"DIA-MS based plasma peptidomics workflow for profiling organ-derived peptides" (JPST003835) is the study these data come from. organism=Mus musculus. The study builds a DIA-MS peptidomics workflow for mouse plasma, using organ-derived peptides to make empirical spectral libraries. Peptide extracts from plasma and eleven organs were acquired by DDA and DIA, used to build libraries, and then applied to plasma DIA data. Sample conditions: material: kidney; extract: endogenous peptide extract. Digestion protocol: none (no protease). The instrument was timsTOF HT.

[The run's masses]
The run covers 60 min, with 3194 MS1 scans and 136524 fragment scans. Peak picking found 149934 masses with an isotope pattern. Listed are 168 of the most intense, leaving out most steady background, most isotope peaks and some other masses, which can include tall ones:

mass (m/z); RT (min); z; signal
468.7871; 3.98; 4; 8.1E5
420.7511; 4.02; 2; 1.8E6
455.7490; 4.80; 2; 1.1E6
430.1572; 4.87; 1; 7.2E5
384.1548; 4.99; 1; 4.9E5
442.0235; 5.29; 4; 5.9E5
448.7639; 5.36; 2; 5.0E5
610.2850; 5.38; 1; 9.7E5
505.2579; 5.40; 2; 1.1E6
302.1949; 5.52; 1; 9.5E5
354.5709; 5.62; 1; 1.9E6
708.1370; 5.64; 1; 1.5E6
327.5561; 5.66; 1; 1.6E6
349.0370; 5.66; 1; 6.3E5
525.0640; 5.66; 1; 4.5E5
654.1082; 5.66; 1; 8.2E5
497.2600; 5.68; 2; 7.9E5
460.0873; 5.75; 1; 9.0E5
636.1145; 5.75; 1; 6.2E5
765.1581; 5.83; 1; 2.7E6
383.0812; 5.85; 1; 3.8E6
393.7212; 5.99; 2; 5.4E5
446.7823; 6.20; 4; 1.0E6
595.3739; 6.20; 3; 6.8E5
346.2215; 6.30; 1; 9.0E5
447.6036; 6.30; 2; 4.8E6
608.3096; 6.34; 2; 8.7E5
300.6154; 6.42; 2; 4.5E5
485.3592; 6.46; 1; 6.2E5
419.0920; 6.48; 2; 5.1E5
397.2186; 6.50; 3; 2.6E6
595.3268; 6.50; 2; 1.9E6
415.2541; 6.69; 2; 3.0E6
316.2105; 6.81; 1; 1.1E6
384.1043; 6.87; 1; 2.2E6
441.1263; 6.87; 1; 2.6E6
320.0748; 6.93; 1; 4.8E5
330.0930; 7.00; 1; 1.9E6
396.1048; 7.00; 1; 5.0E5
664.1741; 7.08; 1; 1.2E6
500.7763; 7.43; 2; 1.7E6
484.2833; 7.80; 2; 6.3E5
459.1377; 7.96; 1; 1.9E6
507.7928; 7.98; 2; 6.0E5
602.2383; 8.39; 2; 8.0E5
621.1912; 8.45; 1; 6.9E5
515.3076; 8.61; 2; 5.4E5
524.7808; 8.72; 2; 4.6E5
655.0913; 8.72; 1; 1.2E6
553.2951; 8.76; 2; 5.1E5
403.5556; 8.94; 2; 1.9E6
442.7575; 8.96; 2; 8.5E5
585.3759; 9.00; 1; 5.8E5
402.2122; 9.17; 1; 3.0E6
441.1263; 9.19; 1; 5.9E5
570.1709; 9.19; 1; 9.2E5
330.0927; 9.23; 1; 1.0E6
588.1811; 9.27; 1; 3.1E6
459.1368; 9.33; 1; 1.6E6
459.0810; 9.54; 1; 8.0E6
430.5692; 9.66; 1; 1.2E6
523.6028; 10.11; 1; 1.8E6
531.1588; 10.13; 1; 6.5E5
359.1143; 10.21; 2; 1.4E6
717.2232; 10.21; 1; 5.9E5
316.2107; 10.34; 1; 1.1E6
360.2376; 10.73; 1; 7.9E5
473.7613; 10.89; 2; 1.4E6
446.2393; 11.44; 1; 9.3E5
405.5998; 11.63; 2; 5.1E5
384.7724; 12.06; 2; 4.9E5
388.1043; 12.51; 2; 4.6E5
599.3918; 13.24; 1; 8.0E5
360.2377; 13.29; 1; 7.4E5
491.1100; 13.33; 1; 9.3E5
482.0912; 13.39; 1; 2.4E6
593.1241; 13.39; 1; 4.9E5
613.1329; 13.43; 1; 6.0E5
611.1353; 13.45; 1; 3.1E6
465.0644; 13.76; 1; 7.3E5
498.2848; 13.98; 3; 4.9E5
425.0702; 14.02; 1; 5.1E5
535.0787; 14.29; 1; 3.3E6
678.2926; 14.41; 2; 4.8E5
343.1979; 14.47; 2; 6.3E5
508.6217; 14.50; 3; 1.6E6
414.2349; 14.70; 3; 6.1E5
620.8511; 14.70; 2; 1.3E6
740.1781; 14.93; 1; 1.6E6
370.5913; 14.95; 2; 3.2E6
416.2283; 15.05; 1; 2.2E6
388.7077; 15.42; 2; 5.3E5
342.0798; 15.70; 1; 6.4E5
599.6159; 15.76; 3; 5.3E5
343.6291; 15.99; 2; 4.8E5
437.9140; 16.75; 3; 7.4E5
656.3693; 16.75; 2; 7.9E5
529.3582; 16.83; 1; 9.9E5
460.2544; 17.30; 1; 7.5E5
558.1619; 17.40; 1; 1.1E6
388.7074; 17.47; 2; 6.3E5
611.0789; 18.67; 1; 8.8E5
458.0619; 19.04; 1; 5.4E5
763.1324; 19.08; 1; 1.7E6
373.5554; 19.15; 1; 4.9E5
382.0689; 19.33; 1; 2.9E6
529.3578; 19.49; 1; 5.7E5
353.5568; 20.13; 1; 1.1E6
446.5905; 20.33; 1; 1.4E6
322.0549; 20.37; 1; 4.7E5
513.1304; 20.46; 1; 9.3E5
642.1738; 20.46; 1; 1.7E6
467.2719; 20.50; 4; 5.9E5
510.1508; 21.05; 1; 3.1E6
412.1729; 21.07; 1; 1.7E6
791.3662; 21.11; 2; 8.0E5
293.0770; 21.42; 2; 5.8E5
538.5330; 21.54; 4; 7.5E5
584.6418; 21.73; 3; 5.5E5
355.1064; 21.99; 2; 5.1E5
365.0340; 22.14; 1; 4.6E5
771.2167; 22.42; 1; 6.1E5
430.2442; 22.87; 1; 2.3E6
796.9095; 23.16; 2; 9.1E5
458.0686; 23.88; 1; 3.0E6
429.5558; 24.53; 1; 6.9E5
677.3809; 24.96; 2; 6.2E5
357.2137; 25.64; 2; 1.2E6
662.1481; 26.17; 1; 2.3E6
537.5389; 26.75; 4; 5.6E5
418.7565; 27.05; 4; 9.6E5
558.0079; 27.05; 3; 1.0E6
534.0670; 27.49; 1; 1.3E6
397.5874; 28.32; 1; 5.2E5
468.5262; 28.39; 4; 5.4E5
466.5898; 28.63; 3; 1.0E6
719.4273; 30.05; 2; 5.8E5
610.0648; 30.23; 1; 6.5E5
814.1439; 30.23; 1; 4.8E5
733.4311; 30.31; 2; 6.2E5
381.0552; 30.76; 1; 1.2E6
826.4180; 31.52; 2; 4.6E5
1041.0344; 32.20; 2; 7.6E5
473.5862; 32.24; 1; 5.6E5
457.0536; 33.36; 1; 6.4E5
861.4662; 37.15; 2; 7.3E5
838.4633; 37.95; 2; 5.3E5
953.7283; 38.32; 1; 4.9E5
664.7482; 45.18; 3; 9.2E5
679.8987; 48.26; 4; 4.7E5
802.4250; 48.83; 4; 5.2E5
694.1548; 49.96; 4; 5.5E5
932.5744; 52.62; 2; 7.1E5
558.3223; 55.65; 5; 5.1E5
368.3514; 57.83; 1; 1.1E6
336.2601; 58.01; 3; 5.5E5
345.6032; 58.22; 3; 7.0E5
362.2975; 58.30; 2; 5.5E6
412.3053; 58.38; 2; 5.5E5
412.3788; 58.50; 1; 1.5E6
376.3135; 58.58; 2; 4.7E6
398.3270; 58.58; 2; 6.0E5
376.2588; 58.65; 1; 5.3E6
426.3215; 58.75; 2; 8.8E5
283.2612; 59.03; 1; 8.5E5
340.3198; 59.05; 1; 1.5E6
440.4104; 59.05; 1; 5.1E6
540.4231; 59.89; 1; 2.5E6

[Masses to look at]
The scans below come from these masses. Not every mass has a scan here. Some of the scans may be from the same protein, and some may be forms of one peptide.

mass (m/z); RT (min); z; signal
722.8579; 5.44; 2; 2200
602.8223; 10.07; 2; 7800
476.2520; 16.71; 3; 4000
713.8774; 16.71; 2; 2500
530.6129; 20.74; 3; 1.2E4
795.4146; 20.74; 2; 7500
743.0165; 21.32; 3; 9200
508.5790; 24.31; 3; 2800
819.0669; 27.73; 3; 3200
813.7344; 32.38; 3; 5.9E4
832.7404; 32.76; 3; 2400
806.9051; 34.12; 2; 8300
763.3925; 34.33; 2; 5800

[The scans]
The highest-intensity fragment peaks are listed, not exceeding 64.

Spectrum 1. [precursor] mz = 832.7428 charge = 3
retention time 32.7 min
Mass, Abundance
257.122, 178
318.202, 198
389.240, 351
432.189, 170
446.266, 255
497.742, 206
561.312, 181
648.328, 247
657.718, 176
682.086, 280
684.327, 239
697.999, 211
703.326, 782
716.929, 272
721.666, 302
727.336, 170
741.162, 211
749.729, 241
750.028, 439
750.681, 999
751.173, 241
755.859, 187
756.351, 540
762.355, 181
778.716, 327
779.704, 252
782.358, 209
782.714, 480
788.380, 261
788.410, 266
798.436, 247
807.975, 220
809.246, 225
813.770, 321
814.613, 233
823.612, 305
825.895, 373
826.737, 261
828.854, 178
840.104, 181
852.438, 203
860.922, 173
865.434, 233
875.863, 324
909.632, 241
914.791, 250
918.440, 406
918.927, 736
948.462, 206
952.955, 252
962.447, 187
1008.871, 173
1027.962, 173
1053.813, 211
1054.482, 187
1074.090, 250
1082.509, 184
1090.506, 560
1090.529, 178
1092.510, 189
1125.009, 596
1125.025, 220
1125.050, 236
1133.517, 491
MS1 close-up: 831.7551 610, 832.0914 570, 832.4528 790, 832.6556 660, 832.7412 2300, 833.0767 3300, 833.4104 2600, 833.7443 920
Identified fragments:
m/z 318.202: y3
m/z 389.240: y4
m/z 446.266: y5
m/z 755.859: b14(2+)
m/z 826.737: p-H2O(3+)
m/z 860.922: b16(2+)
m/z 918.440: b17(2+)
m/z 952.955: b18-H2O(2+)
m/z 1054.482: b20(2+)
m/z 1125.009: b22-NH3(2+)
m/z 1133.517: b22(2+)
Possible sequences:
#1 GVEPRTEDSSAHMLPLDSQGASLV, strong, 90%

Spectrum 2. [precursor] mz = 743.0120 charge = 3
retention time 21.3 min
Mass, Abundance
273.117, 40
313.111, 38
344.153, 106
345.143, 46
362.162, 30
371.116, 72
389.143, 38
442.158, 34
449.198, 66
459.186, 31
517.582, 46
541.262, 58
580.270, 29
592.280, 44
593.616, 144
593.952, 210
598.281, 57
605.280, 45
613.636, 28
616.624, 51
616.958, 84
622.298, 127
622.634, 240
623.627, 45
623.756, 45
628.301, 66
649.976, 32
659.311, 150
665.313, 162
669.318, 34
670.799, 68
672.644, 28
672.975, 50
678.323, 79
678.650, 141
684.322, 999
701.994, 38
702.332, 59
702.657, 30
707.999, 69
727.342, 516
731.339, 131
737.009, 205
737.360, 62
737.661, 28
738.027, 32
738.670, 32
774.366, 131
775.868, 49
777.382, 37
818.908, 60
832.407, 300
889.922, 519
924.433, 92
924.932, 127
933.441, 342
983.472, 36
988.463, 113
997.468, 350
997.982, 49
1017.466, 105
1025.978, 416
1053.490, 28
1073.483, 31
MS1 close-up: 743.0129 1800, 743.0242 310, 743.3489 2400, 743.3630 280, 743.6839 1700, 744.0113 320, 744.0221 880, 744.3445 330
Identified fragments:
m/z 273.117: int(SQG)
m/z 344.153: y4-H2O
m/z 345.143: y4-NH3
m/z 362.162: y4
m/z 449.198: y5
m/z 541.262: int(PLDSQ)
m/z 598.281: int(PLDSQG)
m/z 605.280: b11(2+)
m/z 670.799: b12(2+)
m/z 727.342: b13(2+)
m/z 737.009: p-H2O(3+)
m/z 774.366: y8
m/z 775.868: b14(2+)
m/z 832.407: b15(2+)
m/z 889.922: b16(2+)
m/z 924.433: b17-H2O(2+)
m/z 924.932: b17-NH3(2+)
m/z 933.441: b17(2+)
m/z 988.463: b18-H2O(2+)
m/z 997.468: b18(2+)
m/z 1017.466: b19-NH3(2+)
m/z 1025.978: b19(2+)
Possible sequences:
#1 VEPRTEDSSAHMLPLDSQGAS, strong, 90%

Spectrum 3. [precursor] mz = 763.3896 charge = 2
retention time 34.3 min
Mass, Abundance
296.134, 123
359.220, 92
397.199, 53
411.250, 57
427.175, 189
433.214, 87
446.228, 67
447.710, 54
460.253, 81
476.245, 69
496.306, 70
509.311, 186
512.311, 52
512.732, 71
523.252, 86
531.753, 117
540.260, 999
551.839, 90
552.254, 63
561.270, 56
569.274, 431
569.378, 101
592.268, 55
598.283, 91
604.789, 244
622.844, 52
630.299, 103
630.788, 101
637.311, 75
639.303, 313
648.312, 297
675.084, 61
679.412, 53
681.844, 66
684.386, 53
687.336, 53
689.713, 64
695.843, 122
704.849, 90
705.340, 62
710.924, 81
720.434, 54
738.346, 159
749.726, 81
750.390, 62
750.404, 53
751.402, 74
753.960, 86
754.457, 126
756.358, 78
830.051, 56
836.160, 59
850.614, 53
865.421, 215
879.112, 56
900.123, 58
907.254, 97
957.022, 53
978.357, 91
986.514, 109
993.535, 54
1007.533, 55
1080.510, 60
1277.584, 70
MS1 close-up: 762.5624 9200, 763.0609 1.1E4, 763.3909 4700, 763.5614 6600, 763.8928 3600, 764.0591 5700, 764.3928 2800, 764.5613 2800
Identified fragments:
m/z 296.134: b3
m/z 427.175: b4
m/z 433.214: b8(2+)
m/z 531.753: b10-H2O(2+)
m/z 540.260: b5
m/z 569.274: b11(2+)
m/z 598.283: int(PLDSQG)
m/z 604.789: b12(2+)
m/z 637.311: b6
m/z 639.303: b13-H2O(2+)
m/z 695.843: b14-H2O(2+)
m/z 704.849: b14(2+)
m/z 750.390: b7
m/z 865.421: b8
m/z 986.514: y10
m/z 1080.510: b10
m/z 1277.584: b13-H2O
Possible sequences:
#1 SAHMLPLDSQGASLV, very strong, 99%

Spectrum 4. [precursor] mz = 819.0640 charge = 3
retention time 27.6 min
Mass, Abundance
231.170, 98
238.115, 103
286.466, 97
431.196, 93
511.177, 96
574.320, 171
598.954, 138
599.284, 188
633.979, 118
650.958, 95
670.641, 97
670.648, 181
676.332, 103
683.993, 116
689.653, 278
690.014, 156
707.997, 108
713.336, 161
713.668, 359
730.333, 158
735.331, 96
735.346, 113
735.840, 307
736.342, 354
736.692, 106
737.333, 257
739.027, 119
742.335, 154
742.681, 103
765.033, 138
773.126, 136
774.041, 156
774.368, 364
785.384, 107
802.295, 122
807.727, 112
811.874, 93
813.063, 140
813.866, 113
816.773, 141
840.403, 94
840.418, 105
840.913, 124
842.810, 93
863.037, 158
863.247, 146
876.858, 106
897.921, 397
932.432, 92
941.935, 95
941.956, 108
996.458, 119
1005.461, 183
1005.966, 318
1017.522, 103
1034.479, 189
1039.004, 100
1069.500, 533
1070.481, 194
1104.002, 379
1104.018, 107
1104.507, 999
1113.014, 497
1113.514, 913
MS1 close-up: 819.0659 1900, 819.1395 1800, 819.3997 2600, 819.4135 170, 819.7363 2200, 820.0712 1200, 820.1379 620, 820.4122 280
Against scan 1, this peptide measures about 41.04 Da lighter. Shifted by that mass, divided by the ion's charge: scan 1's b14(2+) to 735.331 (b13(2+) here), b16(2+) to 840.403 (b15(2+) here), b17(2+) to 897.921 (b16(2+) here), b22(2+) to 1113.014 (b21(2+) here).
Identified fragments:
m/z 231.170: y2
m/z 574.320: y6
m/z 735.331: b13(2+)
m/z 813.063: p-H2O(3+)
m/z 840.403: b15(2+)
m/z 897.921: b16(2+)
m/z 932.432: b17-H2O(2+)
m/z 996.458: b18-H2O(2+)
m/z 1005.461: b18(2+)
m/z 1005.966: b18(2+)+i
m/z 1069.500: b20(2+)
m/z 1104.002: b21-H2O(2+)
m/z 1104.507: b21-NH3(2+)
m/z 1113.014: b21(2+)
m/z 1113.514: b21(2+)+i
Possible sequences:
#1 VEPRTEDSSAHM(+15.99)LPLDSQGASLV, strong, 90%

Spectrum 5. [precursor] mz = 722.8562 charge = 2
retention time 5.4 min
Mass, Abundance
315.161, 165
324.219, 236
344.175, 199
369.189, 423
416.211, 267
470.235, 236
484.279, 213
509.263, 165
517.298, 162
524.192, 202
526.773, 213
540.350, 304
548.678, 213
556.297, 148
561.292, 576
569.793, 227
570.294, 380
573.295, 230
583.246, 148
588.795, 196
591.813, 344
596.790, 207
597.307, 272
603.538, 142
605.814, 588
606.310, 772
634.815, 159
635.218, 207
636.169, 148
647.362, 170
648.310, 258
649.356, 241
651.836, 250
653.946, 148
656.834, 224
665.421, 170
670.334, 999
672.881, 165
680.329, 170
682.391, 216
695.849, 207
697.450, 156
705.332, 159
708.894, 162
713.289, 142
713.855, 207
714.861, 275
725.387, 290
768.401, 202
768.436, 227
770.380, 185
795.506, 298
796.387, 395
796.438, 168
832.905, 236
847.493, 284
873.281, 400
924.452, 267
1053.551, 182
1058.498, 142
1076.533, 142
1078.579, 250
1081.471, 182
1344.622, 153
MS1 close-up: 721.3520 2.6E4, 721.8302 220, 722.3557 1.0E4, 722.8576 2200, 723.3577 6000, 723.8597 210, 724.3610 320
Identified fragments:
m/z 369.189: b3
m/z 416.211: int(KSAE)
m/z 470.235: b4
m/z 526.773: b10(2+)
m/z 561.292: b11-H2O(2+)
m/z 570.294: b11(2+)
m/z 597.307: b12-NH3(2+)
m/z 605.814: b12(2+)
m/z 606.310: b12(2+)+i
m/z 670.334: b13(2+)
m/z 713.855: p-H2O(2+)
m/z 768.401: a8
m/z 796.387: b8
m/z 924.452: b9
m/z 1058.498: y11-H2O
m/z 1076.533: y11
Possible sequences:
#1 RPDTPGTAQKSAES, very strong, 99%

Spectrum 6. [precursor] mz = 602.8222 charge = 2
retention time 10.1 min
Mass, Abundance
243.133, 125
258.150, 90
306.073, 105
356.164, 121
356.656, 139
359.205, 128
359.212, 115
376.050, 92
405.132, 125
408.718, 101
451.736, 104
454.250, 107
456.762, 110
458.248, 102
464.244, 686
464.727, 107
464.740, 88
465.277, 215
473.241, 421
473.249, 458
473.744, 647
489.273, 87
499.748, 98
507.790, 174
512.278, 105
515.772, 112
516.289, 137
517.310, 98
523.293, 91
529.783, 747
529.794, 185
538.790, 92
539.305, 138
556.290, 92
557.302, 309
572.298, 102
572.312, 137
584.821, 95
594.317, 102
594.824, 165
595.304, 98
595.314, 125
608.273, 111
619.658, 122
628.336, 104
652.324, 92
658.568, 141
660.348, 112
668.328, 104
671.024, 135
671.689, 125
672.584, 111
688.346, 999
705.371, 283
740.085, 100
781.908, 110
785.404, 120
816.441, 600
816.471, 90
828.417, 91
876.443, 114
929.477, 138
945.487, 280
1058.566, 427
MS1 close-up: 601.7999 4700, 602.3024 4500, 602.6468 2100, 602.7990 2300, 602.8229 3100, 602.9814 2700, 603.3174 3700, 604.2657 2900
Identified fragments:
m/z 243.133: y2-NH3
m/z 359.205: b3
m/z 408.718: b7(2+)
m/z 464.244: b8-H2O(2+)
m/z 464.727: b8-NH3(2+)
m/z 473.241: b8(2+)
m/z 515.772: y9-H2O(2+)
m/z 529.783: b9(2+)
m/z 557.302: b5
m/z 594.317: p-NH3(2+)
m/z 660.348: a6
m/z 688.346: b6
m/z 816.441: b7
m/z 828.417: y7-H2O
m/z 929.477: y8-H2O
m/z 945.487: b8
m/z 1058.566: b9
Possible sequences:
#1 RTTPTMKELQ, very strong, 99%

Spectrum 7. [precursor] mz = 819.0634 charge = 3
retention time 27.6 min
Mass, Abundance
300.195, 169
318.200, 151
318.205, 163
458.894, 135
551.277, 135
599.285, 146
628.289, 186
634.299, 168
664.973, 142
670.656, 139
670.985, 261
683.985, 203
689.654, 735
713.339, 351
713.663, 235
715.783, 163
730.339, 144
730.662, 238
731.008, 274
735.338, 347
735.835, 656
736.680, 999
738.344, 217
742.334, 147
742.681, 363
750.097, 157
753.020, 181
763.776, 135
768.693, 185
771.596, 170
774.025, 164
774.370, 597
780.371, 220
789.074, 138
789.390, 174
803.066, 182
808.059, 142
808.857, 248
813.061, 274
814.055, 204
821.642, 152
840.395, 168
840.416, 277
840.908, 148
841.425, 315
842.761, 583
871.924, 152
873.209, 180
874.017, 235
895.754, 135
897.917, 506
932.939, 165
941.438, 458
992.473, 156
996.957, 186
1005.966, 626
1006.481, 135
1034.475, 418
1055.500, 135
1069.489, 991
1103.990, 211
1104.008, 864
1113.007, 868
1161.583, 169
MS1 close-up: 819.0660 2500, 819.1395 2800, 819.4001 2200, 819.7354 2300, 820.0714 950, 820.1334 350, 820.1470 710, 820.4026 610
Same precursor as scan 4 and at about the same time. Shared peaks include scan 4's b13(2+), b15(2+), b16(2+), b20(2+) and b21(2+).
Identified fragments:
m/z 300.195: y3-H2O
m/z 318.200: y3
m/z 735.338: b13(2+)
m/z 813.061: p-H2O(3+)
m/z 840.416: b15(2+)
m/z 897.917: b16(2+)
m/z 932.939: b17-NH3(2+)
m/z 941.438: b17(2+)
m/z 996.957: b18-NH3(2+)
m/z 1069.489: b20(2+)
m/z 1104.008: b21-H2O(2+)
m/z 1113.007: b21(2+)
Possible sequences:
#1 VEPRTEDSSAHM(+15.99)LPLDSQGASLV, strong, 90%

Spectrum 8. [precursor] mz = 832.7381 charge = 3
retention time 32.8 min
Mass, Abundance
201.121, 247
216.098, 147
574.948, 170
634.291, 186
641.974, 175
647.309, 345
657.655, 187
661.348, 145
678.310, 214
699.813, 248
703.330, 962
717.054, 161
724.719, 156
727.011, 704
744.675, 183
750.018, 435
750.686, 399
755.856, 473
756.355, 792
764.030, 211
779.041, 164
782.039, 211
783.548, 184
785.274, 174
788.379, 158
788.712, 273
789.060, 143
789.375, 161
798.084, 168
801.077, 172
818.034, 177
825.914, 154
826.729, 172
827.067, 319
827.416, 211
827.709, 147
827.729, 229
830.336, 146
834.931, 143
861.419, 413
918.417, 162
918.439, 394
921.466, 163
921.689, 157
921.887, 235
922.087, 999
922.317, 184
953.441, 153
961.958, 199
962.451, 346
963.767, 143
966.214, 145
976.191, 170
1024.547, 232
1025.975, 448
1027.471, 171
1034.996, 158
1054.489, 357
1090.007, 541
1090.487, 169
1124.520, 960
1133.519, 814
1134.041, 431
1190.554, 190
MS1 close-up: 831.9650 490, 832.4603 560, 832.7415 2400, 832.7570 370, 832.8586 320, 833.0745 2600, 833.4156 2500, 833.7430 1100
Same precursor as scan 1 and at about the same time. Recurring here: that scan's b14(2+), b17(2+), b20(2+) and b22(2+).
Identified fragments:
m/z 216.098: int(GAS)
m/z 661.348: y7
m/z 755.856: b14(2+)
m/z 756.355: b14(2+)+i
m/z 826.729: p-H2O(3+)
m/z 827.067: p-NH3(3+)
m/z 918.439: b17(2+)
m/z 953.441: b9-H2O
m/z 961.958: b18(2+)
m/z 962.451: b18(2+)+i
m/z 1025.975: b19(2+)
m/z 1054.489: b20(2+)
m/z 1090.007: b21(2+)
m/z 1124.520: b22-H2O(2+)
m/z 1133.519: b22(2+)
Possible sequences:
#1 GVEPRTEDSSAHMLPLDSQGASLV, strong, 90%

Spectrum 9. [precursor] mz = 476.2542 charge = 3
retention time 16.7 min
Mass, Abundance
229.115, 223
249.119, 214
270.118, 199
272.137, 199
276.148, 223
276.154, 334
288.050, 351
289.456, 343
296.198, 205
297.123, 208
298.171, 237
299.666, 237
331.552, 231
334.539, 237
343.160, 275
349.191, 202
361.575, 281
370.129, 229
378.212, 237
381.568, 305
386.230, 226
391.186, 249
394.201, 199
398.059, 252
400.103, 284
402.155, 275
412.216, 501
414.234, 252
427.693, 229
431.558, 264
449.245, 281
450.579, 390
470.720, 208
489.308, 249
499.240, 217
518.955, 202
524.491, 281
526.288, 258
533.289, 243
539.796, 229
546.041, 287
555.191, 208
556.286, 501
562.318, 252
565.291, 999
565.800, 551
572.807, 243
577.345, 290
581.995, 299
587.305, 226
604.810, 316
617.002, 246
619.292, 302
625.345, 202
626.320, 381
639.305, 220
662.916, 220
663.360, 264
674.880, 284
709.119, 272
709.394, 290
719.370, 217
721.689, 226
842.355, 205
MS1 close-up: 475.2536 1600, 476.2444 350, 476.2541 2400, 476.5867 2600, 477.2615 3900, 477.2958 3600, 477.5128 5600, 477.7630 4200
Identified fragments:
m/z 276.154: y2
m/z 298.171: b3
m/z 391.186: y3
m/z 556.286: y10-H2O(2+)
m/z 565.291: y10(2+)
m/z 577.345: b6-NH3
m/z 619.292: y5
m/z 709.394: b7
Possible sequences:
#1 SPLPAKDVDLDKE, strong, 90%

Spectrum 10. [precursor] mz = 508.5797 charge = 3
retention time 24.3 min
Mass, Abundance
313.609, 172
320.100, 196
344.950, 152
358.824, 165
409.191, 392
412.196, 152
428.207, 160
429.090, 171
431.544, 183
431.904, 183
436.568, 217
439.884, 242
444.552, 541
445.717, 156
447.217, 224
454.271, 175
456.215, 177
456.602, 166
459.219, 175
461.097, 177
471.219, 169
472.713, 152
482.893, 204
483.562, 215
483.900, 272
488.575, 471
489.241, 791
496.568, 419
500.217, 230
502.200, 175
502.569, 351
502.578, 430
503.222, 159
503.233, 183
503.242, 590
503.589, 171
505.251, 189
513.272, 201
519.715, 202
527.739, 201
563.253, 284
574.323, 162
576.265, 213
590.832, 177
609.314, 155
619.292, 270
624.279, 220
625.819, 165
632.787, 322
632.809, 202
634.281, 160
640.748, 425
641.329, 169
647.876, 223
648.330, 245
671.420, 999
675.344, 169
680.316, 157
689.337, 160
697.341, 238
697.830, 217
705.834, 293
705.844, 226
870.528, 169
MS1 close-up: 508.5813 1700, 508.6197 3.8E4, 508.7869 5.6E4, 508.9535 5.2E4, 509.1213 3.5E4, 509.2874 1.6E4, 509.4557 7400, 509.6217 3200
Identified fragments:
m/z 502.578: p-H2O(3+)
m/z 574.323: y7
m/z 634.281: b7
Possible sequences:
#1 CAVVSSSGQMLGSGLGA, weak, 60%

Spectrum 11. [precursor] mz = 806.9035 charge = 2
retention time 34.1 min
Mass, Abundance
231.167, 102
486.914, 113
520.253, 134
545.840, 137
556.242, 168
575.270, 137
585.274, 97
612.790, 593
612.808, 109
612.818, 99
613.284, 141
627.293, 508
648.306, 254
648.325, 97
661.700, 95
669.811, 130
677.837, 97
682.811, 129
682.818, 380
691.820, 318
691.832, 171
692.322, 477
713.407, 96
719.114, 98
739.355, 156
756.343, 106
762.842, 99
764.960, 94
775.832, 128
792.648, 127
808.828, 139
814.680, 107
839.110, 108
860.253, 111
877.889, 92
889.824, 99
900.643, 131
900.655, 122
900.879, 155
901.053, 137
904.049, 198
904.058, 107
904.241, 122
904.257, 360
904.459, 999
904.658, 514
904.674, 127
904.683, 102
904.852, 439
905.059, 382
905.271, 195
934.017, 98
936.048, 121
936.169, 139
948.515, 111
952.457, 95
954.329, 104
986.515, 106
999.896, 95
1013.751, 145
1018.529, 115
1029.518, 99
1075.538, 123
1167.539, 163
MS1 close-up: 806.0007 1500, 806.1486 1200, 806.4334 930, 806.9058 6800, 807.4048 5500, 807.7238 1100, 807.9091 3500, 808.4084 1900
Against scan 3, the neutral mass is about 87.03 Da heavier. The peaks in common include that scan's y10. Moved by the same mass, divided by the ion's charge: that scan's b5 to 627.293 (b6 here), b8 to 952.457 (b9 here), b10 to 1167.539 (b11 here), b11(2+) to 612.790 (b12(2+) here), b12(2+) to 648.306 (b13(2+) here).
Identified fragments:
m/z 231.167: y2
m/z 520.253: b10(2+)
m/z 575.270: b11-H2O(2+)
m/z 612.790: b12(2+)
m/z 627.293: b6
m/z 648.306: b13(2+)
m/z 682.818: b14-H2O(2+)
m/z 691.820: b14(2+)
m/z 692.322: b14(2+)+i
m/z 739.355: b15-H2O(2+)
m/z 952.457: b9
m/z 986.515: y10
m/z 1167.539: b11
Possible sequences:
#1 SSAHMLPLDSQGASLV, strong, 90%

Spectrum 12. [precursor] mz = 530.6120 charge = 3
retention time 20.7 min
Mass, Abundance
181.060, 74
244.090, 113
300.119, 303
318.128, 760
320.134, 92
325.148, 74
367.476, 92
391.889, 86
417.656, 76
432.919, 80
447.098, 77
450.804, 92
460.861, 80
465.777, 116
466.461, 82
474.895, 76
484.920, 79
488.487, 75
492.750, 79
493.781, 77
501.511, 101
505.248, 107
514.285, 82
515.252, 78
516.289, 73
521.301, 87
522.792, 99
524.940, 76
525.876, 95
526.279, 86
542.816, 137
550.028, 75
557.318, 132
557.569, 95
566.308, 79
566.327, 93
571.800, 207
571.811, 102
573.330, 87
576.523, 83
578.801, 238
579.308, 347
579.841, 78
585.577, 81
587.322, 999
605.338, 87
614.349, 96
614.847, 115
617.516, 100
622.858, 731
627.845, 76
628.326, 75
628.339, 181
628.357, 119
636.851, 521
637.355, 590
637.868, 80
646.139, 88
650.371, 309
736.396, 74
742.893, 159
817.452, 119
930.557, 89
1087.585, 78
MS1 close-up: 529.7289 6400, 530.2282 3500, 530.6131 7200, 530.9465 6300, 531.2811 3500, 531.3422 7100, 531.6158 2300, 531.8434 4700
Identified fragments:
m/z 300.119: y3-H2O
m/z 318.128: y3
m/z 465.777: b9(2+)
m/z 505.248: b5
m/z 521.301: b10-H2O(2+)
m/z 524.940: p-NH3(3+)
m/z 578.801: b11-NH3(2+)
m/z 587.322: b11(2+)
m/z 627.845: b12-H2O(2+)
m/z 628.339: b12-NH3(2+)
m/z 636.851: b12(2+)
m/z 637.355: b12(2+)+i
m/z 742.893: b14(2+)
m/z 817.452: b8
m/z 930.557: b9
Possible sequences:
#1 STGKMKALIENVPDS, strong, 90%

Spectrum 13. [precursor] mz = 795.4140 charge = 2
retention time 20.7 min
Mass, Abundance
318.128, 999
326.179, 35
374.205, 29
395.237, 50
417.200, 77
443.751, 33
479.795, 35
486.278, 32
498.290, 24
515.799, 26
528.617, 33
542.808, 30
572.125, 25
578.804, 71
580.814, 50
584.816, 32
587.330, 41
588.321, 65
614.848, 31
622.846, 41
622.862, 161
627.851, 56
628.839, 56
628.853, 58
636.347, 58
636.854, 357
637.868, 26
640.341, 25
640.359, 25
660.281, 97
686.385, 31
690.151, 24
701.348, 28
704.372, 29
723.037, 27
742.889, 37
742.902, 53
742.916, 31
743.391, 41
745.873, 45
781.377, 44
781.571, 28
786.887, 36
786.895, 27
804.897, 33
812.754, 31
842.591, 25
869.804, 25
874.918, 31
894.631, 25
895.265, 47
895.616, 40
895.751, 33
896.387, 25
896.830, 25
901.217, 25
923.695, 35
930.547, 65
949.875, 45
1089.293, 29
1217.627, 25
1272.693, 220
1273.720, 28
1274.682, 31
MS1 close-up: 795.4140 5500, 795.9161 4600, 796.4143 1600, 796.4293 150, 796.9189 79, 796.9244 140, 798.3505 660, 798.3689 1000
Same neutral mass as scan 12, at another charge and at about the same time. Shared peaks include scan 12's b9, b12(2+), b14(2+) and y3.
Identified fragments:
m/z 318.128: y3
m/z 374.205: b4
m/z 417.200: y4
m/z 578.804: b11-NH3(2+)
m/z 627.851: b12-H2O(2+)
m/z 636.854: b12(2+)
m/z 660.281: y6
m/z 704.372: b7
m/z 742.889: b14(2+)
m/z 743.391: y14-NH3(2+)
m/z 786.895: p-NH3(2+)
m/z 930.547: b9
m/z 1272.693: b12
Possible sequences:
#1 STGKMKALIENVPDS, strong, 90%

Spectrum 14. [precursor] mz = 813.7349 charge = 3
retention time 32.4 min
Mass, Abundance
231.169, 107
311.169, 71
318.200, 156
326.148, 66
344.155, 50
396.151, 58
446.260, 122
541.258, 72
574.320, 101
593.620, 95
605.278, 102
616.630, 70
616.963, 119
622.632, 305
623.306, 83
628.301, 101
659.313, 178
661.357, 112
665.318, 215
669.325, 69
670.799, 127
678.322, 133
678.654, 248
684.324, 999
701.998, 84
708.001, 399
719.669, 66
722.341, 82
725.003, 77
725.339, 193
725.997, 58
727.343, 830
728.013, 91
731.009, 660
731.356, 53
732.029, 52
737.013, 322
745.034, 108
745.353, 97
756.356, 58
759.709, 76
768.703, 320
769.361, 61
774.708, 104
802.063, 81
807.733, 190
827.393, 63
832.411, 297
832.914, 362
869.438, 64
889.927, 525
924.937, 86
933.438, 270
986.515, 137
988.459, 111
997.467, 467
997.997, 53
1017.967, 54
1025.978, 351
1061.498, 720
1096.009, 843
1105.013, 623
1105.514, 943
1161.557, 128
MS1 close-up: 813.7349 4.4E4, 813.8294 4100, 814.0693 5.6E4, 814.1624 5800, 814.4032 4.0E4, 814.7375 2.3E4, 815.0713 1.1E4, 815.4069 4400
Relative to scan 7, this peptide measures about 15.99 Da lighter. The peaks in common include that scan's y3. Shifted by that mass, divided by the ion's charge: that scan's b13(2+) to 727.343, b15(2+) to 832.411, b16(2+) to 889.927, b17(2+) to 933.438, b20(2+) to 1061.498.
Identified fragments:
m/z 231.169: y2
m/z 318.200: y3
m/z 344.155: int(SQGA)
m/z 446.260: y5
m/z 541.258: int(PLDSQ)
m/z 574.320: y6
m/z 605.278: b11(2+)
m/z 661.357: y7
m/z 670.799: b12(2+)
m/z 727.343: b13(2+)
m/z 807.733: p-H2O(3+)
m/z 827.393: b7
m/z 832.411: b15(2+)
m/z 832.914: b15(2+)+i
m/z 889.927: b16(2+)
m/z 933.438: b17(2+)
m/z 986.515: y10
m/z 988.459: b18-H2O(2+)
m/z 997.467: b18(2+)
m/z 1025.978: b19(2+)
m/z 1061.498: b20(2+)
m/z 1096.009: b21-H2O(2+)
m/z 1105.013: b21(2+)
m/z 1105.514: b21(2+)+i
m/z 1161.557: b22(2+)
Possible sequences:
#1 VEPRTEDSSAHMLPLDSQGASLV, very strong, 99%

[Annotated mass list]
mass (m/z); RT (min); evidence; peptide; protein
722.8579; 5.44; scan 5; RPDTPGTAQKSAES; Ppp1r1a
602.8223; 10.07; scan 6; RTTPTMKELQ; Ppp1r1a
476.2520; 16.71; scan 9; SPLPAKDVDLDKE; Mxra8
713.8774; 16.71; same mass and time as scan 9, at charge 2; SPLPAKDVDLDKE; Mxra8
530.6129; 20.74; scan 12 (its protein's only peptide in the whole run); STGKMKALIENVPDS; Mtfr1 (rests on one peptide)
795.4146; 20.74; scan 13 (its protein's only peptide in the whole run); STGKMKALIENVPDS; Mtfr1 (rests on one peptide)
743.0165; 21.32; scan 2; VEPRTEDSSAHMLPLDSQGAS; Ppp1r1a
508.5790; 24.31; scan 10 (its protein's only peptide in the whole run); CAVVSSSGQMLGSGLGA (uncertain); ST6GalNAc IV, if the peptide is right (rests on one peptide)
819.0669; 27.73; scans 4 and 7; VEPRTEDSSAHM(+15.99)LPLDSQGASLV; Ppp1r1a
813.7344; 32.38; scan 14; VEPRTEDSSAHMLPLDSQGASLV; Ppp1r1a
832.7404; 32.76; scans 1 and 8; GVEPRTEDSSAHMLPLDSQGASLV; Ppp1r1a
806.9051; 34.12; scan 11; SSAHMLPLDSQGASLV; Ppp1r1a
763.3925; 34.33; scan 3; SAHMLPLDSQGASLV; Ppp1r1a

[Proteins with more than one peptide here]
- Scans 1, 2, 3, 4, 5, 6, 7, 8, 11 and 14: 7 peptides of Protein phosphatase 1 regulatory subunit 1A (Ppp1r1a, Q9ERT9). These scans cover residues 76-85, 126-139 and 148-171 of its 171 residues.